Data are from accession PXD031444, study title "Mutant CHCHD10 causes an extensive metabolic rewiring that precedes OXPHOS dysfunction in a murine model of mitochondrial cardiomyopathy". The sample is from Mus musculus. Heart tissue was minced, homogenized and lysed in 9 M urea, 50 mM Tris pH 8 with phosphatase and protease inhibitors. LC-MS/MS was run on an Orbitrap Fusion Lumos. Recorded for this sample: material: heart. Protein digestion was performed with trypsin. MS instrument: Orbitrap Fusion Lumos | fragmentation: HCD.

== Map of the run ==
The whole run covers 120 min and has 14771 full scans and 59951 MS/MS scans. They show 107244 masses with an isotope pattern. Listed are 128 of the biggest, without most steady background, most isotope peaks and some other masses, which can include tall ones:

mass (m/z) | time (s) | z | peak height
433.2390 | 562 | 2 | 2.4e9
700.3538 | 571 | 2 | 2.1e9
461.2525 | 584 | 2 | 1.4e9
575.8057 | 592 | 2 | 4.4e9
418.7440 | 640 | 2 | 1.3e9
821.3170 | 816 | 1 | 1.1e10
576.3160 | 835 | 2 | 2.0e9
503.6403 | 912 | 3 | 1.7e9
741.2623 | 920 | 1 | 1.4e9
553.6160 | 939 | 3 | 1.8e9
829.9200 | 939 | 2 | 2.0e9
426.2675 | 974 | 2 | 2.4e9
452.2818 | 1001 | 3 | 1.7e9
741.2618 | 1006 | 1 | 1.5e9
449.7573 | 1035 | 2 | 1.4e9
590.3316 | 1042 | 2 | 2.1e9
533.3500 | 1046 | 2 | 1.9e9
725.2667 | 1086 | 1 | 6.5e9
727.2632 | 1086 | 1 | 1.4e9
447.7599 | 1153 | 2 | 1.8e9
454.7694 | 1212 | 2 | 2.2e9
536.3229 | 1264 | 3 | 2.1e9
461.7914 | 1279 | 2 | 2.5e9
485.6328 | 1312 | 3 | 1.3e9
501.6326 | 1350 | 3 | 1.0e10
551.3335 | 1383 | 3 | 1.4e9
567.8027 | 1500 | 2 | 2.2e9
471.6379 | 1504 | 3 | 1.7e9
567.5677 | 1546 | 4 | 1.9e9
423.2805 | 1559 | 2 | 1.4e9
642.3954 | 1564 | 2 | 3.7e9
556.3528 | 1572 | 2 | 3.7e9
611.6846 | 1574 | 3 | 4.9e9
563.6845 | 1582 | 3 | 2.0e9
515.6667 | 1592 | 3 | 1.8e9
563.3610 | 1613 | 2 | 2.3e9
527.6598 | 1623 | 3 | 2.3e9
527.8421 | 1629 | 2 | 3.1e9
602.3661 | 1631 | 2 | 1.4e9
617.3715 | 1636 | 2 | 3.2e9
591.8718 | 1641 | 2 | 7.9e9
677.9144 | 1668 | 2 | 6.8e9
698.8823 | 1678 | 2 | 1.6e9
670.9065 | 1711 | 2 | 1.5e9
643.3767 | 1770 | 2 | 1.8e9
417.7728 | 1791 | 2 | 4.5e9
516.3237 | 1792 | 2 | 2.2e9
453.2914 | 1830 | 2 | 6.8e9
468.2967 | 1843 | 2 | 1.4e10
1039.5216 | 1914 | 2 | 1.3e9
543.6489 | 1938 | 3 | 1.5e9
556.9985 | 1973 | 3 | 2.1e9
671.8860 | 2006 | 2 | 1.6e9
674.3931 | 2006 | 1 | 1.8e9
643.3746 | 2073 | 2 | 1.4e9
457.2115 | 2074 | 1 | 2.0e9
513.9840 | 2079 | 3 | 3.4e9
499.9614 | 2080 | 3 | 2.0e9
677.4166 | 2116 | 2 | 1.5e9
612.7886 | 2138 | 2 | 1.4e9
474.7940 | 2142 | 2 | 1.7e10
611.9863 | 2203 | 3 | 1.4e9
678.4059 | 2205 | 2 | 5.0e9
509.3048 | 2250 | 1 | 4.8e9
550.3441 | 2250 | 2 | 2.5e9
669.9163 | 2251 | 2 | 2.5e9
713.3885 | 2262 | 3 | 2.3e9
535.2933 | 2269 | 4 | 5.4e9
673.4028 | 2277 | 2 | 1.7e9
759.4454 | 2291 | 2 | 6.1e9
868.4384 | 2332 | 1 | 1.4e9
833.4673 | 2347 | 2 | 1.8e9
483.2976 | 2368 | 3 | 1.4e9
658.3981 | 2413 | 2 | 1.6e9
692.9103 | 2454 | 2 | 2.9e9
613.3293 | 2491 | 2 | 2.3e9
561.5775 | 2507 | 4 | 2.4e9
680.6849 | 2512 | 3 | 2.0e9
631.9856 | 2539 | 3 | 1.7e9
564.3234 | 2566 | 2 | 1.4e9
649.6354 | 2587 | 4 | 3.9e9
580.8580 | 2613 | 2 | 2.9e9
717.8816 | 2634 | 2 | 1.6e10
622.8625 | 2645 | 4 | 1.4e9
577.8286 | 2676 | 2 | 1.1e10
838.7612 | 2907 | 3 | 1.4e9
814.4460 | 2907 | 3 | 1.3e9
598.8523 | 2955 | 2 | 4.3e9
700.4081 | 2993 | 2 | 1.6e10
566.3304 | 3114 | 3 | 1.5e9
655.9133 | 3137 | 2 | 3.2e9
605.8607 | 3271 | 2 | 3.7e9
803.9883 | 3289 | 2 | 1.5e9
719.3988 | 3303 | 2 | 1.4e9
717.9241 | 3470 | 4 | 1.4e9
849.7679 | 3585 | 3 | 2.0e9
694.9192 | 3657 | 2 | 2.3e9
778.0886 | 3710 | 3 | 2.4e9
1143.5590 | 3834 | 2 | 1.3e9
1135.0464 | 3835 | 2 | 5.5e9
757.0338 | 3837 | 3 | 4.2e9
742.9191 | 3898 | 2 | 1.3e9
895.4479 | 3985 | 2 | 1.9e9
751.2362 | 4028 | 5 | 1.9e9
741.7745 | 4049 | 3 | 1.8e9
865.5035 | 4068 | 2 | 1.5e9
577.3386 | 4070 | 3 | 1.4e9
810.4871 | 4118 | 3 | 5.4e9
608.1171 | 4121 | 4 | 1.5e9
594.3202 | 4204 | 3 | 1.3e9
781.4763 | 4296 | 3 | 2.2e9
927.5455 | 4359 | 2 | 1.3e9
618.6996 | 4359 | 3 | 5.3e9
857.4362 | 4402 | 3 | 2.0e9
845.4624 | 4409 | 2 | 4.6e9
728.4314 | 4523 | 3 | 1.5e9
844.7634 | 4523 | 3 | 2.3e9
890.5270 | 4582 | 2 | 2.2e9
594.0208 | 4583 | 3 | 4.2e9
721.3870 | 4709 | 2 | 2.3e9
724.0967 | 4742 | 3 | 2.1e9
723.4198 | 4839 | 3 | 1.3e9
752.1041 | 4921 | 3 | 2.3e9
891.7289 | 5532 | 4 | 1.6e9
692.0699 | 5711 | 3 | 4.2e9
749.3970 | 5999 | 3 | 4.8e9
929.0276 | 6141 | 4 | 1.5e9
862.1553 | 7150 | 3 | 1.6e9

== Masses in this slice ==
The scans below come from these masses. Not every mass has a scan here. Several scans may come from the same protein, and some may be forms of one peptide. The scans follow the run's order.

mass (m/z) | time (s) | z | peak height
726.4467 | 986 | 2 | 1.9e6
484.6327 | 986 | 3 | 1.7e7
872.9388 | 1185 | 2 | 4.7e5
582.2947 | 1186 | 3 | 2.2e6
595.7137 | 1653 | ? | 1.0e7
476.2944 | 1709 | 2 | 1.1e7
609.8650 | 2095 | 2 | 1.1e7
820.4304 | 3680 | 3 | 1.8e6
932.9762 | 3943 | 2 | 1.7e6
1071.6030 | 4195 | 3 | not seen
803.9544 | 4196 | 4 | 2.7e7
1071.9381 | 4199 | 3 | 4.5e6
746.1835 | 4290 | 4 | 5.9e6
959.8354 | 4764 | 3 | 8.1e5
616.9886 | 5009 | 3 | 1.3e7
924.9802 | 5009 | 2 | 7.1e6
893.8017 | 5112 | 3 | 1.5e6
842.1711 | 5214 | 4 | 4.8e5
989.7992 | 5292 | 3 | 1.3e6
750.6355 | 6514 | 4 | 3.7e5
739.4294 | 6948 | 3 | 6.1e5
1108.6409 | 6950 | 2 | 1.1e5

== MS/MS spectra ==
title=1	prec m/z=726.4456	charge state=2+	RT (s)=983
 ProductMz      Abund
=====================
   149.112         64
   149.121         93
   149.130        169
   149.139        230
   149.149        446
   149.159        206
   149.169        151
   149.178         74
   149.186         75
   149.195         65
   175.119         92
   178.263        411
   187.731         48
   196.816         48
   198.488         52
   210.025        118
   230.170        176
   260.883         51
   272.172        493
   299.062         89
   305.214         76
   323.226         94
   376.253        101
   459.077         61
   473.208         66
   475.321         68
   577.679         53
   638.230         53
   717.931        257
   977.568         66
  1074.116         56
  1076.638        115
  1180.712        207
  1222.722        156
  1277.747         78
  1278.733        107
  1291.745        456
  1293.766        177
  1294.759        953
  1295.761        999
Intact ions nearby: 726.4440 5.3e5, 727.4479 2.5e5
Hits: {"[TMTpro]-AVSGK[TMTpro]EPR": 0.90}
Source protein: 26S proteasome non-ATPase regulatory subunit 3 (Psmd3, P14685)
Annotation:
175.119 y1
272.172 y2
977.568 y6
1076.638 y7
376.253 b1
475.321 b2
1180.712 b6
717.931 precursor-NH3++
305.214 tag ion

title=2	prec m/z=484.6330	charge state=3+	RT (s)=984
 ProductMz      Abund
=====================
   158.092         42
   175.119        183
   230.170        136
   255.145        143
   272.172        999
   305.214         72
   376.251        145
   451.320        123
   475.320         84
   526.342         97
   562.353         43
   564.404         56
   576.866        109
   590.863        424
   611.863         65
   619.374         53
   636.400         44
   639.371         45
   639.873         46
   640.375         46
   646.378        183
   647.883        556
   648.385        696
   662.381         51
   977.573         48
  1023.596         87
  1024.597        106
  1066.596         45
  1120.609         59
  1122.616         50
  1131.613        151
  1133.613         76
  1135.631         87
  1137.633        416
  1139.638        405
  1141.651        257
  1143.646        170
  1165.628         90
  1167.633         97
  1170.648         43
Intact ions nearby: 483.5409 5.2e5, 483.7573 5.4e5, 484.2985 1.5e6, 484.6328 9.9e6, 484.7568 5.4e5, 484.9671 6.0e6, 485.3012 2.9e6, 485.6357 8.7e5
Same neutral mass as scan 1, in a different charge state and at about the same time. Recurring here: scan 1's b1, b2, y1, y2 and y6.
Hits: {"[TMTpro]-AVSGK[TMTpro]EPR": 0.99}
Source protein: 26S proteasome non-ATPase regulatory subunit 3 (Psmd3, P14685)
Annotation:
175.119 y1
272.172 y2
977.573 y6
376.251 b1
475.320 b2
562.353 b3
619.374 b4
526.342 b5++
590.863 b6++
158.092 y1-NH3
255.145 y2-NH3
305.214 tag ion

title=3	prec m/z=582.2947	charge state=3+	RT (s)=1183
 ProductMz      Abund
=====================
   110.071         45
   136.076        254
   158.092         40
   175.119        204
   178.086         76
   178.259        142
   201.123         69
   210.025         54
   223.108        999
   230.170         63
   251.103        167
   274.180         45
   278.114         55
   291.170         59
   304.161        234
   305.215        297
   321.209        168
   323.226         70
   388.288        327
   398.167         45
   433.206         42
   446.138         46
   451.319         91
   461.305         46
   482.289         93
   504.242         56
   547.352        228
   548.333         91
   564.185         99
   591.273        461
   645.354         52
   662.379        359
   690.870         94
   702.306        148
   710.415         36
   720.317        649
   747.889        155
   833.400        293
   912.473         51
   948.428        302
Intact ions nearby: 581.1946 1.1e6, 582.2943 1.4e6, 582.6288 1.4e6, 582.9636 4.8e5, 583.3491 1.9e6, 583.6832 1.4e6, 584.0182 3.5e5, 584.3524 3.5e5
Hits: {"SYNK[TMTpro]DLESAEER": 0.99}
Source protein: 26S proteasome non-ATPase regulatory subunit 3 (Psmd3, P14685)
Annotation:
175.119 y1
304.161 y2
433.206 y3
504.242 y4
591.273 y5
720.317 y6
833.400 y7
948.428 y8
690.870 y9++
747.889 y10++
251.103 b2
912.473 b5
158.092 y1-NH3
702.306 y6-H2O
223.108 a2
278.114 int. YN
547.352 int. NK[TMTpro]
548.333 int. K[TMTpro]D
662.379 int. NK[TMTpro]D
710.415 int. YNK[TMTpro]
136.076 imm(Y)
305.215 tag ion

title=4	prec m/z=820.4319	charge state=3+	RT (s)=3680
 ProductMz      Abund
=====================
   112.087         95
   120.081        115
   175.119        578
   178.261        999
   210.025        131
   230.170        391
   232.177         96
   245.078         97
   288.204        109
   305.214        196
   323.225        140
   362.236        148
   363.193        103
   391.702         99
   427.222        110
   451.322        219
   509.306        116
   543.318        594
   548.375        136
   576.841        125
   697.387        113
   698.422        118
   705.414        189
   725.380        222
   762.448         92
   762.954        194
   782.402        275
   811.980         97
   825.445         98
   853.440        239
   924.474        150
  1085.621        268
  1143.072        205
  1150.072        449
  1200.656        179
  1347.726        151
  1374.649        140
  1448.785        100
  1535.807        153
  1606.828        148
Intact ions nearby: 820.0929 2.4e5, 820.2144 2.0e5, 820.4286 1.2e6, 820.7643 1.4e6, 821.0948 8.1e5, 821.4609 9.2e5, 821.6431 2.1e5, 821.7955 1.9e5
Hits: {"[TMTpro]-GFSEGAASTFDYSLK[TMTpro]DR": 0.99}
Source protein: Intermembrane lipid transfer protein VPS13C (Vps13c, Q8BX70)
Annotation:
175.119 y1
1085.621 y6
543.318 y6++
1200.656 y7
1347.726 y8
1448.785 y9
1535.807 y10
1606.828 y11
362.236 b1
509.306 b2
725.380 b4
782.402 b5
853.440 b6
924.474 b7
1374.649 b11
697.387 a4
825.445 a6
112.087 imm(R-NH3)
120.081 imm(F)
305.214 tag ion

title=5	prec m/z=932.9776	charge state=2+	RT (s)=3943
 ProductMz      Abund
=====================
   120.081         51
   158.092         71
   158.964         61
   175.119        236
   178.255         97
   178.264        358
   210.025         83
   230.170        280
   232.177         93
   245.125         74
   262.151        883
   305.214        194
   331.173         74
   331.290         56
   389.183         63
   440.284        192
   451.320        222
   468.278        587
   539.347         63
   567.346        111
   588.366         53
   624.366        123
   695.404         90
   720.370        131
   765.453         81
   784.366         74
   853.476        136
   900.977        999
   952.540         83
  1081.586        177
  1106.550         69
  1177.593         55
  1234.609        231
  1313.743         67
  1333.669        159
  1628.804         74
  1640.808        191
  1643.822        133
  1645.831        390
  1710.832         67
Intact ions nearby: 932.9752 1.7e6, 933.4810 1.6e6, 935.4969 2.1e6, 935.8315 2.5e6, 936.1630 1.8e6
Hits: {"[TMTpro]-YVGAGTVEFIM[Oxidation]DSR": 0.99}
Source protein: Methylcrotonoyl-CoA carboxylase subunit alpha, mitochondrial (Mccc1, Q99MR8)
Annotation:
175.119 y1
262.151 y2
784.366 y6
468.278 b1
567.346 b2
624.366 b3
695.404 b4
853.476 b6
952.540 b7
1081.586 b8
158.092 y1-NH3
245.125 y2-NH3
720.370 y6-CH4SO
1106.550 y10-CH4SO
1177.593 y11-CH4SO
1234.609 y12-CH4SO
1333.669 y13-CH4SO
440.284 a1
539.347 a2
900.977 precursor-CH4SO++
120.081 imm(F)
305.214 tag ion

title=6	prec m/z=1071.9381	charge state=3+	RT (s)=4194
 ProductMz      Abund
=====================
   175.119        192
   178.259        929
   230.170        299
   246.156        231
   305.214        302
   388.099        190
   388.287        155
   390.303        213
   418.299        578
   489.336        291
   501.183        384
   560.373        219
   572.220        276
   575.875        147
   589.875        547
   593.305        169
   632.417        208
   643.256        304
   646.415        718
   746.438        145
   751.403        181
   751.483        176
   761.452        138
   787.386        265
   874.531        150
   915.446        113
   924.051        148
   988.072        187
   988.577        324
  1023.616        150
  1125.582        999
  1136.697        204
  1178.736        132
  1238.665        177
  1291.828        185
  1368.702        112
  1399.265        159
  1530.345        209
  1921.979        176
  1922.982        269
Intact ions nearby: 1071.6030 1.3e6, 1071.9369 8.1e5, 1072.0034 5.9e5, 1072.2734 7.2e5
Hits: {"[TMTpro]-IAAGEK[TMTpro]IPLSQEEIPLQGHAFEAR isolated at M+1": 0.99}
Source protein: Methylcrotonoyl-CoA carboxylase subunit alpha, mitochondrial (Mccc1, Q99MR8)
Annotation:
175.119 y1
246.156 y2
593.305 y5
787.386 y7
915.446 y8
1125.582 y10
1238.665 y11
1921.979 y17
418.299 b1
489.336 b2
560.373 b3
746.438 b5
1178.736 b6
589.875 b6++
1291.828 b7
646.415 b7++
751.483 b9++
988.072 b13++
390.303 a1
305.214 tag ion
988.577 b13++ iso1
1922.982 y17 iso1

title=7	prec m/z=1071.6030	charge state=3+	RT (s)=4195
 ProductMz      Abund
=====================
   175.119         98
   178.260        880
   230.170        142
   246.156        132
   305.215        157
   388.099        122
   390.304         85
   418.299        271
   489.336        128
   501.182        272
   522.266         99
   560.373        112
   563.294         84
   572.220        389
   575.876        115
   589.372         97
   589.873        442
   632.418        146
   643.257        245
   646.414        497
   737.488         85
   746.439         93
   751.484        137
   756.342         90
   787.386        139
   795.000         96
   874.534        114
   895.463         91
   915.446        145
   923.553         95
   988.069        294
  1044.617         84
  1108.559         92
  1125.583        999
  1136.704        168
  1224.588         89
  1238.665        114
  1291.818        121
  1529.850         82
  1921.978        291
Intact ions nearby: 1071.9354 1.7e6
Hits: {"[TMTpro]-IAAGEK[TMTpro]IPLSQEEIPLQGHAFEAR": 0.99}
Source protein: Methylcrotonoyl-CoA carboxylase subunit alpha, mitochondrial (Mccc1, Q99MR8)
Annotation:
175.119 y1
246.156 y2
522.266 y4
787.386 y7
915.446 y8
1125.583 y10
563.294 y10++
1238.665 y11
1921.978 y17
418.299 b1
489.336 b2
560.373 b3
746.439 b5
589.873 b6++
1291.818 b7
646.414 b7++
751.484 b9++
795.000 b10++
923.553 b12++
988.069 b13++
1044.617 b14++
1108.559 y10-NH3
390.304 a1
305.215 tag ion

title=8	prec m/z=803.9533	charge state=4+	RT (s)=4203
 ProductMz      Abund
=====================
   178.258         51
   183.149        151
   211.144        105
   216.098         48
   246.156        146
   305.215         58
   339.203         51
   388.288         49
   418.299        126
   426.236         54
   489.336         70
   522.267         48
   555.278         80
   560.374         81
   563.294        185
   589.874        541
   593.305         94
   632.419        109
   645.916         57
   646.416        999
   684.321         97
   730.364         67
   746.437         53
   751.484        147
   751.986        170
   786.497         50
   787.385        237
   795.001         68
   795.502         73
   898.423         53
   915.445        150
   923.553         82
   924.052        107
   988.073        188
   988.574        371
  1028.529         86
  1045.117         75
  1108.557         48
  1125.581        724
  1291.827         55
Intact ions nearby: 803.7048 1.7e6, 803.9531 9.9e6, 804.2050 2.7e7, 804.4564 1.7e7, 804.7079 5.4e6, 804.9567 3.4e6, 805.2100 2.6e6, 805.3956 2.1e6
Same neutral mass as scan 7, at another charge and at about the same time. Shared peaks include that scan's b12++, b13++, y2, y4, y7, y8, y10 and y10++.
Hits: {"[TMTpro]-IAAGEK[TMTpro]IPLSQEEIPLQGHAFEAR": 0.99}
Source protein: Methylcrotonoyl-CoA carboxylase subunit alpha, mitochondrial (Mccc1, Q99MR8)
Annotation:
246.156 y2
522.267 y4
593.305 y5
730.364 y6
787.385 y7
915.445 y8
1028.529 y9
1125.581 y10
563.294 y10++
418.299 b1
489.336 b2
560.374 b3
746.437 b5
589.874 b6++
1291.827 b7
646.416 b7++
751.484 b9++
795.001 b10++
923.553 b12++
988.073 b13++
898.423 y8-NH3
1108.557 y10-NH3
183.149 int. IP-CO
211.144 int. IP
216.098 int. SQ
339.203 int. PLQ
426.236 int. PLSQ
555.278 int. PLSQE
684.321 int. PLSQEE
305.215 tag ion
751.986 b9++ iso1
795.502 b10++ iso1
924.052 b12++ iso1
988.574 b13++ iso1

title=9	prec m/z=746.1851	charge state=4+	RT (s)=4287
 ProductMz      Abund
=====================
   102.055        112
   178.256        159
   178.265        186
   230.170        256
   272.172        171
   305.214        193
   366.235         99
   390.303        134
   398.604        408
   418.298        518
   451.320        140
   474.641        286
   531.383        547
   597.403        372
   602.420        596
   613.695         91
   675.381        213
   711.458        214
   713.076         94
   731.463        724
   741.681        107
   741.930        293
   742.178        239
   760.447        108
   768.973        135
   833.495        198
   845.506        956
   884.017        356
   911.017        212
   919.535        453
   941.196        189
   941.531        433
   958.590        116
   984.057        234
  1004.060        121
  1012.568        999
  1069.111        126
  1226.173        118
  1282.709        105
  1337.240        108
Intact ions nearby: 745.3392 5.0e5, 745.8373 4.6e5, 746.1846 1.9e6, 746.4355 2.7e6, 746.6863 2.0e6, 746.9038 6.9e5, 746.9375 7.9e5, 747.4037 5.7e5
Hits: {"[TMTpro]-ILAENLGEATEDLDK[TMTpro]GK[TMTpro]PR": 0.99}
Source protein: Intermembrane lipid transfer protein VPS13C (Vps13c, Q8BX70)
Annotation:
272.172 y2
597.403 y5++
398.604 y5+++
711.458 y7++
474.641 y7+++
768.973 y8++
833.495 y9++
884.017 y10++
919.535 y11++
984.057 y12++
1012.568 y13++
675.381 y13+++
1069.111 y14++
713.076 y14+++
1226.173 y17++
1282.709 y18++
418.298 b1
531.383 b2
602.420 b3
731.463 b4
845.506 b5
958.590 b6
911.017 y11-NH3++
1004.060 y13-NH3++
390.303 a1
741.681 precursor-H2O++++
741.930 precursor-NH3++++
102.055 imm(E)
305.214 tag ion
742.178 precursor-NH3++++ iso1

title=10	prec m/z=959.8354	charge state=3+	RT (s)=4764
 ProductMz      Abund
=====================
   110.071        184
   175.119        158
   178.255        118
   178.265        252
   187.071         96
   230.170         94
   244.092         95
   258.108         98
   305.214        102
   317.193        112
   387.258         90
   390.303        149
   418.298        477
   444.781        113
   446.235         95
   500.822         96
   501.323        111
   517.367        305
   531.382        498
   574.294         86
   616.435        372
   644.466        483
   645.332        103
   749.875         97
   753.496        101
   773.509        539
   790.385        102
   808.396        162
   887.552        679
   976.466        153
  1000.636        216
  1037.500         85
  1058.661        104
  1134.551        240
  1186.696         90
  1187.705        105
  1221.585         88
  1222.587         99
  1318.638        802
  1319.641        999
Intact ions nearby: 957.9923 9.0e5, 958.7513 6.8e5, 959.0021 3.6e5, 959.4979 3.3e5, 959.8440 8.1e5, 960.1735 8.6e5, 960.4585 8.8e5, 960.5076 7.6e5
Hits: {"[TMTpro]-ILLENLGEASSQPSPTQYAQEAAR": 0.99}
Source protein: Intermembrane lipid transfer protein VPS13C (Vps13c, Q8BX70)
Annotation:
175.119 y1
317.193 y3
446.235 y4
574.294 y5
645.332 y6
808.396 y7
1037.500 y9
1134.551 y10
1221.585 y11
1318.638 y12
418.298 b1
531.382 b2
644.466 b3
773.509 b4
887.552 b5
1000.636 b6
1186.696 b8
790.385 y7-H2O
390.303 a1
187.071 int. GE
244.092 int. EN
258.108 int. QE
305.214 tag ion
1187.705 b8 iso1
1222.587 y11 iso1
1319.641 y12 iso1

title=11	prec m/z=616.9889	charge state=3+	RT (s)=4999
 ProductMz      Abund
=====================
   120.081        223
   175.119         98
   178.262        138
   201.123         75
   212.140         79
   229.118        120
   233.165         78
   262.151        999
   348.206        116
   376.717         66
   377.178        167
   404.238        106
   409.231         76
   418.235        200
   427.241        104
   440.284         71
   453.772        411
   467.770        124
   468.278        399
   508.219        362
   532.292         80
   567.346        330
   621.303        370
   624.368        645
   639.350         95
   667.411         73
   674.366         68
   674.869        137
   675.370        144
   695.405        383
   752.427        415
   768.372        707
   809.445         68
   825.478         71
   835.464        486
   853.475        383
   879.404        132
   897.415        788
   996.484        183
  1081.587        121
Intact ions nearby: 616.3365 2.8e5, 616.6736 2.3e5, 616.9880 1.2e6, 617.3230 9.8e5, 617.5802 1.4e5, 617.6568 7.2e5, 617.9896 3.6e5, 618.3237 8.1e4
Compared with scan 5, the neutral mass is about 16.00 Da lighter. Shared peaks include scan 5's b1, b2, b3, b4, b6, b8, y1 and y2. Moved by the same mass: scan 5's y6 to 768.372.
Hits: {"[TMTpro]-YVGAGTVEFIMDSR": 0.99}
Source protein: Methylcrotonoyl-CoA carboxylase subunit alpha, mitochondrial (Mccc1, Q99MR8)
Annotation:
175.119 y1
262.151 y2
377.178 y3
508.219 y4
621.303 y5
768.372 y6
897.415 y7
996.484 y8
468.278 b1
567.346 b2
624.368 b3
695.405 b4
752.427 b5
853.475 b6
1081.587 b8
879.404 y7-H2O
835.464 b6-H2O
440.284 a1
667.411 a4
825.478 a6
201.123 int. TV
229.118 int. VE
120.081 imm(F)

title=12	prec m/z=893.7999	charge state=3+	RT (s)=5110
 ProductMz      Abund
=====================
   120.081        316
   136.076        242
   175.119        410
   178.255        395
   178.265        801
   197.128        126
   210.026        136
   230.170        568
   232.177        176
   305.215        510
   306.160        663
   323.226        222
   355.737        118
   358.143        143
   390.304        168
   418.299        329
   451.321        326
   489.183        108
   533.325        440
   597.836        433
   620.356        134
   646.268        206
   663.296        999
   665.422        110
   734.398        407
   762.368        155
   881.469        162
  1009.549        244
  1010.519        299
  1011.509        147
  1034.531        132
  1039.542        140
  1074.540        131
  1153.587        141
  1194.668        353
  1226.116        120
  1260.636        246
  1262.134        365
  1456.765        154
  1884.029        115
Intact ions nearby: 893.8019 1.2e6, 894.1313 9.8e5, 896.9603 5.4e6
Hits: {"[TMTpro]-LDSNFEVNFDK[TMTpro]VPMEMR": 0.99}
Source protein: Intermembrane lipid transfer protein VPS13C (Vps13c, Q8BX70)
Annotation:
175.119 y1
306.160 y2
663.296 y5
762.368 y6
1194.668 y7
597.836 y7++
1456.765 y9
418.299 b1
533.325 b2
620.356 b3
734.398 b4
881.469 b5
1010.519 b6
646.268 y5-NH3
390.304 a1
197.128 int. VP
358.143 int. PME
489.183 int. PMEM
120.081 imm(F)
305.215 tag ion

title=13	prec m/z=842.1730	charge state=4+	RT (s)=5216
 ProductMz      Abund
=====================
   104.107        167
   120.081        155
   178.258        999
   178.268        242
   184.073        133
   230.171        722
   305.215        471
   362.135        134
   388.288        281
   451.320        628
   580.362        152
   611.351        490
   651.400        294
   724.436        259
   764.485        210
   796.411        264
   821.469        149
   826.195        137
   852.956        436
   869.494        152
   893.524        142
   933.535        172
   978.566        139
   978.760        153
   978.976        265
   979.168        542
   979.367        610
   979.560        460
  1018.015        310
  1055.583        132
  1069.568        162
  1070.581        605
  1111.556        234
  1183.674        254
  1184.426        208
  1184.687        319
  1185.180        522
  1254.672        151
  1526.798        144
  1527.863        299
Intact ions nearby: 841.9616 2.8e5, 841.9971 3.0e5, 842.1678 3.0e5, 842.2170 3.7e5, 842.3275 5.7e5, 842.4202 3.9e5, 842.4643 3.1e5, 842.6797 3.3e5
Hits: {"[TMTpro]-SSAAQAIHPGYGFLSENMEFAELC[Carbamidomethyl]K[TMTpro]": 0.90}
Source protein: Methylcrotonoyl-CoA carboxylase subunit alpha, mitochondrial (Mccc1, Q99MR8)
Annotation:
451.320 y1
611.351 y2
724.436 y3
933.535 b7
796.411 b13++
852.956 b14++
1018.015 b17++
120.081 imm(F)
305.215 tag ion

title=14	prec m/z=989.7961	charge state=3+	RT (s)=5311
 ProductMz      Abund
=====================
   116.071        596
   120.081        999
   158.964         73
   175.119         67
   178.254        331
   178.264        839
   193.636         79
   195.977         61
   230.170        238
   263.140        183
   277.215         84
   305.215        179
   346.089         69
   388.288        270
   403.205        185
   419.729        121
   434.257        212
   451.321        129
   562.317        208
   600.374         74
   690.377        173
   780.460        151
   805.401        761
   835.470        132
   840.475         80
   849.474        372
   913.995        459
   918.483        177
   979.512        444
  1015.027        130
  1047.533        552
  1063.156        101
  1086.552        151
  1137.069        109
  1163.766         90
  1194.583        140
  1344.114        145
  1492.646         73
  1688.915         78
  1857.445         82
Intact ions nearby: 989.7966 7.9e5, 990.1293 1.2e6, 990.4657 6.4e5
Hits: {"[TMTpro]-EQQDLEFAK[TMTpro]EMAEDDDDSFP": 0.99}
Source protein: 26S proteasome non-ATPase regulatory subunit 3 (Psmd3, P14685)
Annotation:
116.071 y1
263.140 y2
434.257 b1
562.317 b2
690.377 b3
805.401 b4
918.483 b5
1047.533 b6
1194.583 b7
849.474 b9++
913.995 b10++
979.512 b11++
1015.027 b12++
1137.069 b14++
840.475 b9-H2O++
1344.114 b18-H2O++
346.089 int. DDD
780.460 int. EFAK[TMTpro]
120.081 imm(F)
305.215 tag ion

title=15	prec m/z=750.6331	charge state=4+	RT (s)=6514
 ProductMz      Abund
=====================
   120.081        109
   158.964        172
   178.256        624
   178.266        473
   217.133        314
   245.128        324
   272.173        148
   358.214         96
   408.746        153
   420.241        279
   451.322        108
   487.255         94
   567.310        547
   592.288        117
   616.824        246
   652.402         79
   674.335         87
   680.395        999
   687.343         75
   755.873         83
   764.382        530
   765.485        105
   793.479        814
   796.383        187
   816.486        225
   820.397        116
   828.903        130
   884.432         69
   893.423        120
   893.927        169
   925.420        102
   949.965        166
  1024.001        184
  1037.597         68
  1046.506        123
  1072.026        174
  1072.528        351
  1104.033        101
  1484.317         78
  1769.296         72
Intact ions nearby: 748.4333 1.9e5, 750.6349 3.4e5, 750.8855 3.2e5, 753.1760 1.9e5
Hits: {"[TMTpro]-DFLLPFLEEPM[Oxidation]DTEADLQFRPR": 0.99}
Source protein: 26S proteasome non-ATPase regulatory subunit 3 (Psmd3, P14685)
Annotation:
272.173 y2
816.486 y6
408.746 y6++
616.824 y10++
674.335 y11++
796.383 y13++
925.420 y15++
1104.033 y18++
420.241 b1
567.310 b2
680.395 b3
793.479 b4
1037.597 b6
764.382 y13-CH4SO++
893.423 y15-CH4SO++
1046.506 y17-H2O++
1072.026 y18-CH4SO++
652.402 a3
765.485 a4
217.133 int. PF-CO
245.128 int. PF
358.214 int. LPF
487.255 int. PFLE
120.081 imm(F)
893.927 y15-CH4SO++ iso1
1072.528 y18-CH4SO++ iso1

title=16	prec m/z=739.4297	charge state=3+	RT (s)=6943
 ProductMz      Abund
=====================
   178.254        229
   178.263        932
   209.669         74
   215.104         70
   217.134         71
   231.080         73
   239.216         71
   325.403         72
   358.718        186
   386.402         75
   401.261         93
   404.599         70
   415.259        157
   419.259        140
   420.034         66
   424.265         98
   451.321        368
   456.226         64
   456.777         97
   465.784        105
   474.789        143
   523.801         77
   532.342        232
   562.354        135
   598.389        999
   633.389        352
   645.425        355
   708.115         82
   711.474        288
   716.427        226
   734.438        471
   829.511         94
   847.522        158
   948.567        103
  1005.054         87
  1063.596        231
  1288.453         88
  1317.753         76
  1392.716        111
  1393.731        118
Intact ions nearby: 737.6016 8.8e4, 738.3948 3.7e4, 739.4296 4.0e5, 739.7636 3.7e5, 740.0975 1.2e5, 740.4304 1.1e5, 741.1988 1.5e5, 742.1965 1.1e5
Hits: {"[TMTpro]-SIGATLTDVDDLIFK[TMTpro]": 0.99}
Source protein: Intermembrane lipid transfer protein VPS13C (Vps13c, Q8BX70)
Annotation:
451.321 y1
598.389 y2
711.474 y3
562.354 b3
633.389 b4
734.438 b5
847.522 b6
948.567 b7
1063.596 b8
1392.716 b11
716.427 b5-H2O
829.511 b6-H2O
215.104 int. DV
1393.731 b11 iso1

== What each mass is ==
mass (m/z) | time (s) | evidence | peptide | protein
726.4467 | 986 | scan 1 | [TMTpro]-AVSGK[TMTpro]EPR | Psmd3
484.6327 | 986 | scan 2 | [TMTpro]-AVSGK[TMTpro]EPR | Psmd3
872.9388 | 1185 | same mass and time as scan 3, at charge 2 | SYNK[TMTpro]DLESAEER | Psmd3
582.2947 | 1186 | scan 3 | SYNK[TMTpro]DLESAEER | Psmd3
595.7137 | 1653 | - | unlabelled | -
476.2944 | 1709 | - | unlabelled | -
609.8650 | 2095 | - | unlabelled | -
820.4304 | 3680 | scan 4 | [TMTpro]-GFSEGAASTFDYSLK[TMTpro]DR | Vps13c
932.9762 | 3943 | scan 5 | [TMTpro]-YVGAGTVEFIM[Oxidation]DSR | Mccc1
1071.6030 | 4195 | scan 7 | [TMTpro]-IAAGEK[TMTpro]IPLSQEEIPLQGHAFEAR | Mccc1
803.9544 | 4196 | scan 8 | [TMTpro]-IAAGEK[TMTpro]IPLSQEEIPLQGHAFEAR | Mccc1
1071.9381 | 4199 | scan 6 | [TMTpro]-IAAGEK[TMTpro]IPLSQEEIPLQGHAFEAR isolated at M+1 | Mccc1
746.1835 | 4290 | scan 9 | [TMTpro]-ILAENLGEATEDLDK[TMTpro]GK[TMTpro]PR | Vps13c
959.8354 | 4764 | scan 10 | [TMTpro]-ILLENLGEASSQPSPTQYAQEAAR | Vps13c
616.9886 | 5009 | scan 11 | [TMTpro]-YVGAGTVEFIMDSR | Mccc1
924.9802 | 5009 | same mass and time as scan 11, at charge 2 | [TMTpro]-YVGAGTVEFIMDSR | Mccc1
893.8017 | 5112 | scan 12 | [TMTpro]-LDSNFEVNFDK[TMTpro]VPMEMR | Vps13c
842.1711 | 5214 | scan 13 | [TMTpro]-SSAAQAIHPGYGFLSENMEFAELC[Carbamidomethyl]K[TMTpro] | Mccc1
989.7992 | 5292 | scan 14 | [TMTpro]-EQQDLEFAK[TMTpro]EMAEDDDDSFP | Psmd3
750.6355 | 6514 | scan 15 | [TMTpro]-DFLLPFLEEPM[Oxidation]DTEADLQFRPR | Psmd3
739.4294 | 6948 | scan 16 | [TMTpro]-SIGATLTDVDDLIFK[TMTpro] | Vps13c
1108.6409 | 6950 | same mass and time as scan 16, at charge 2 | [TMTpro]-SIGATLTDVDDLIFK[TMTpro] | Vps13c

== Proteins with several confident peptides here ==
- Scans 1, 2, 3, 14 and 15: 4 peptides of 26S proteasome non-ATPase regulatory subunit 3 (Psmd3, P14685). These scans cover residues 81-88, 125-146, 496-507 and 511-530 of its 530 residues.
- Scans 4, 9, 10, 12 and 16: 5 peptides of Intermembrane lipid transfer protein VPS13C (Vps13c, Q8BX70). These scans cover residues 1364-1382, 1878-1901, 2400-2416, 3151-3167 and 3362-3376 of its 3748 residues.
- Scans 5, 6, 7, 8, 11 and 13: 3 peptides of Methylcrotonoyl-CoA carboxylase subunit alpha, mitochondrial (Mccc1, Q99MR8). These scans cover residues 115-139, 311-324 and 358-381 of its 717 residues.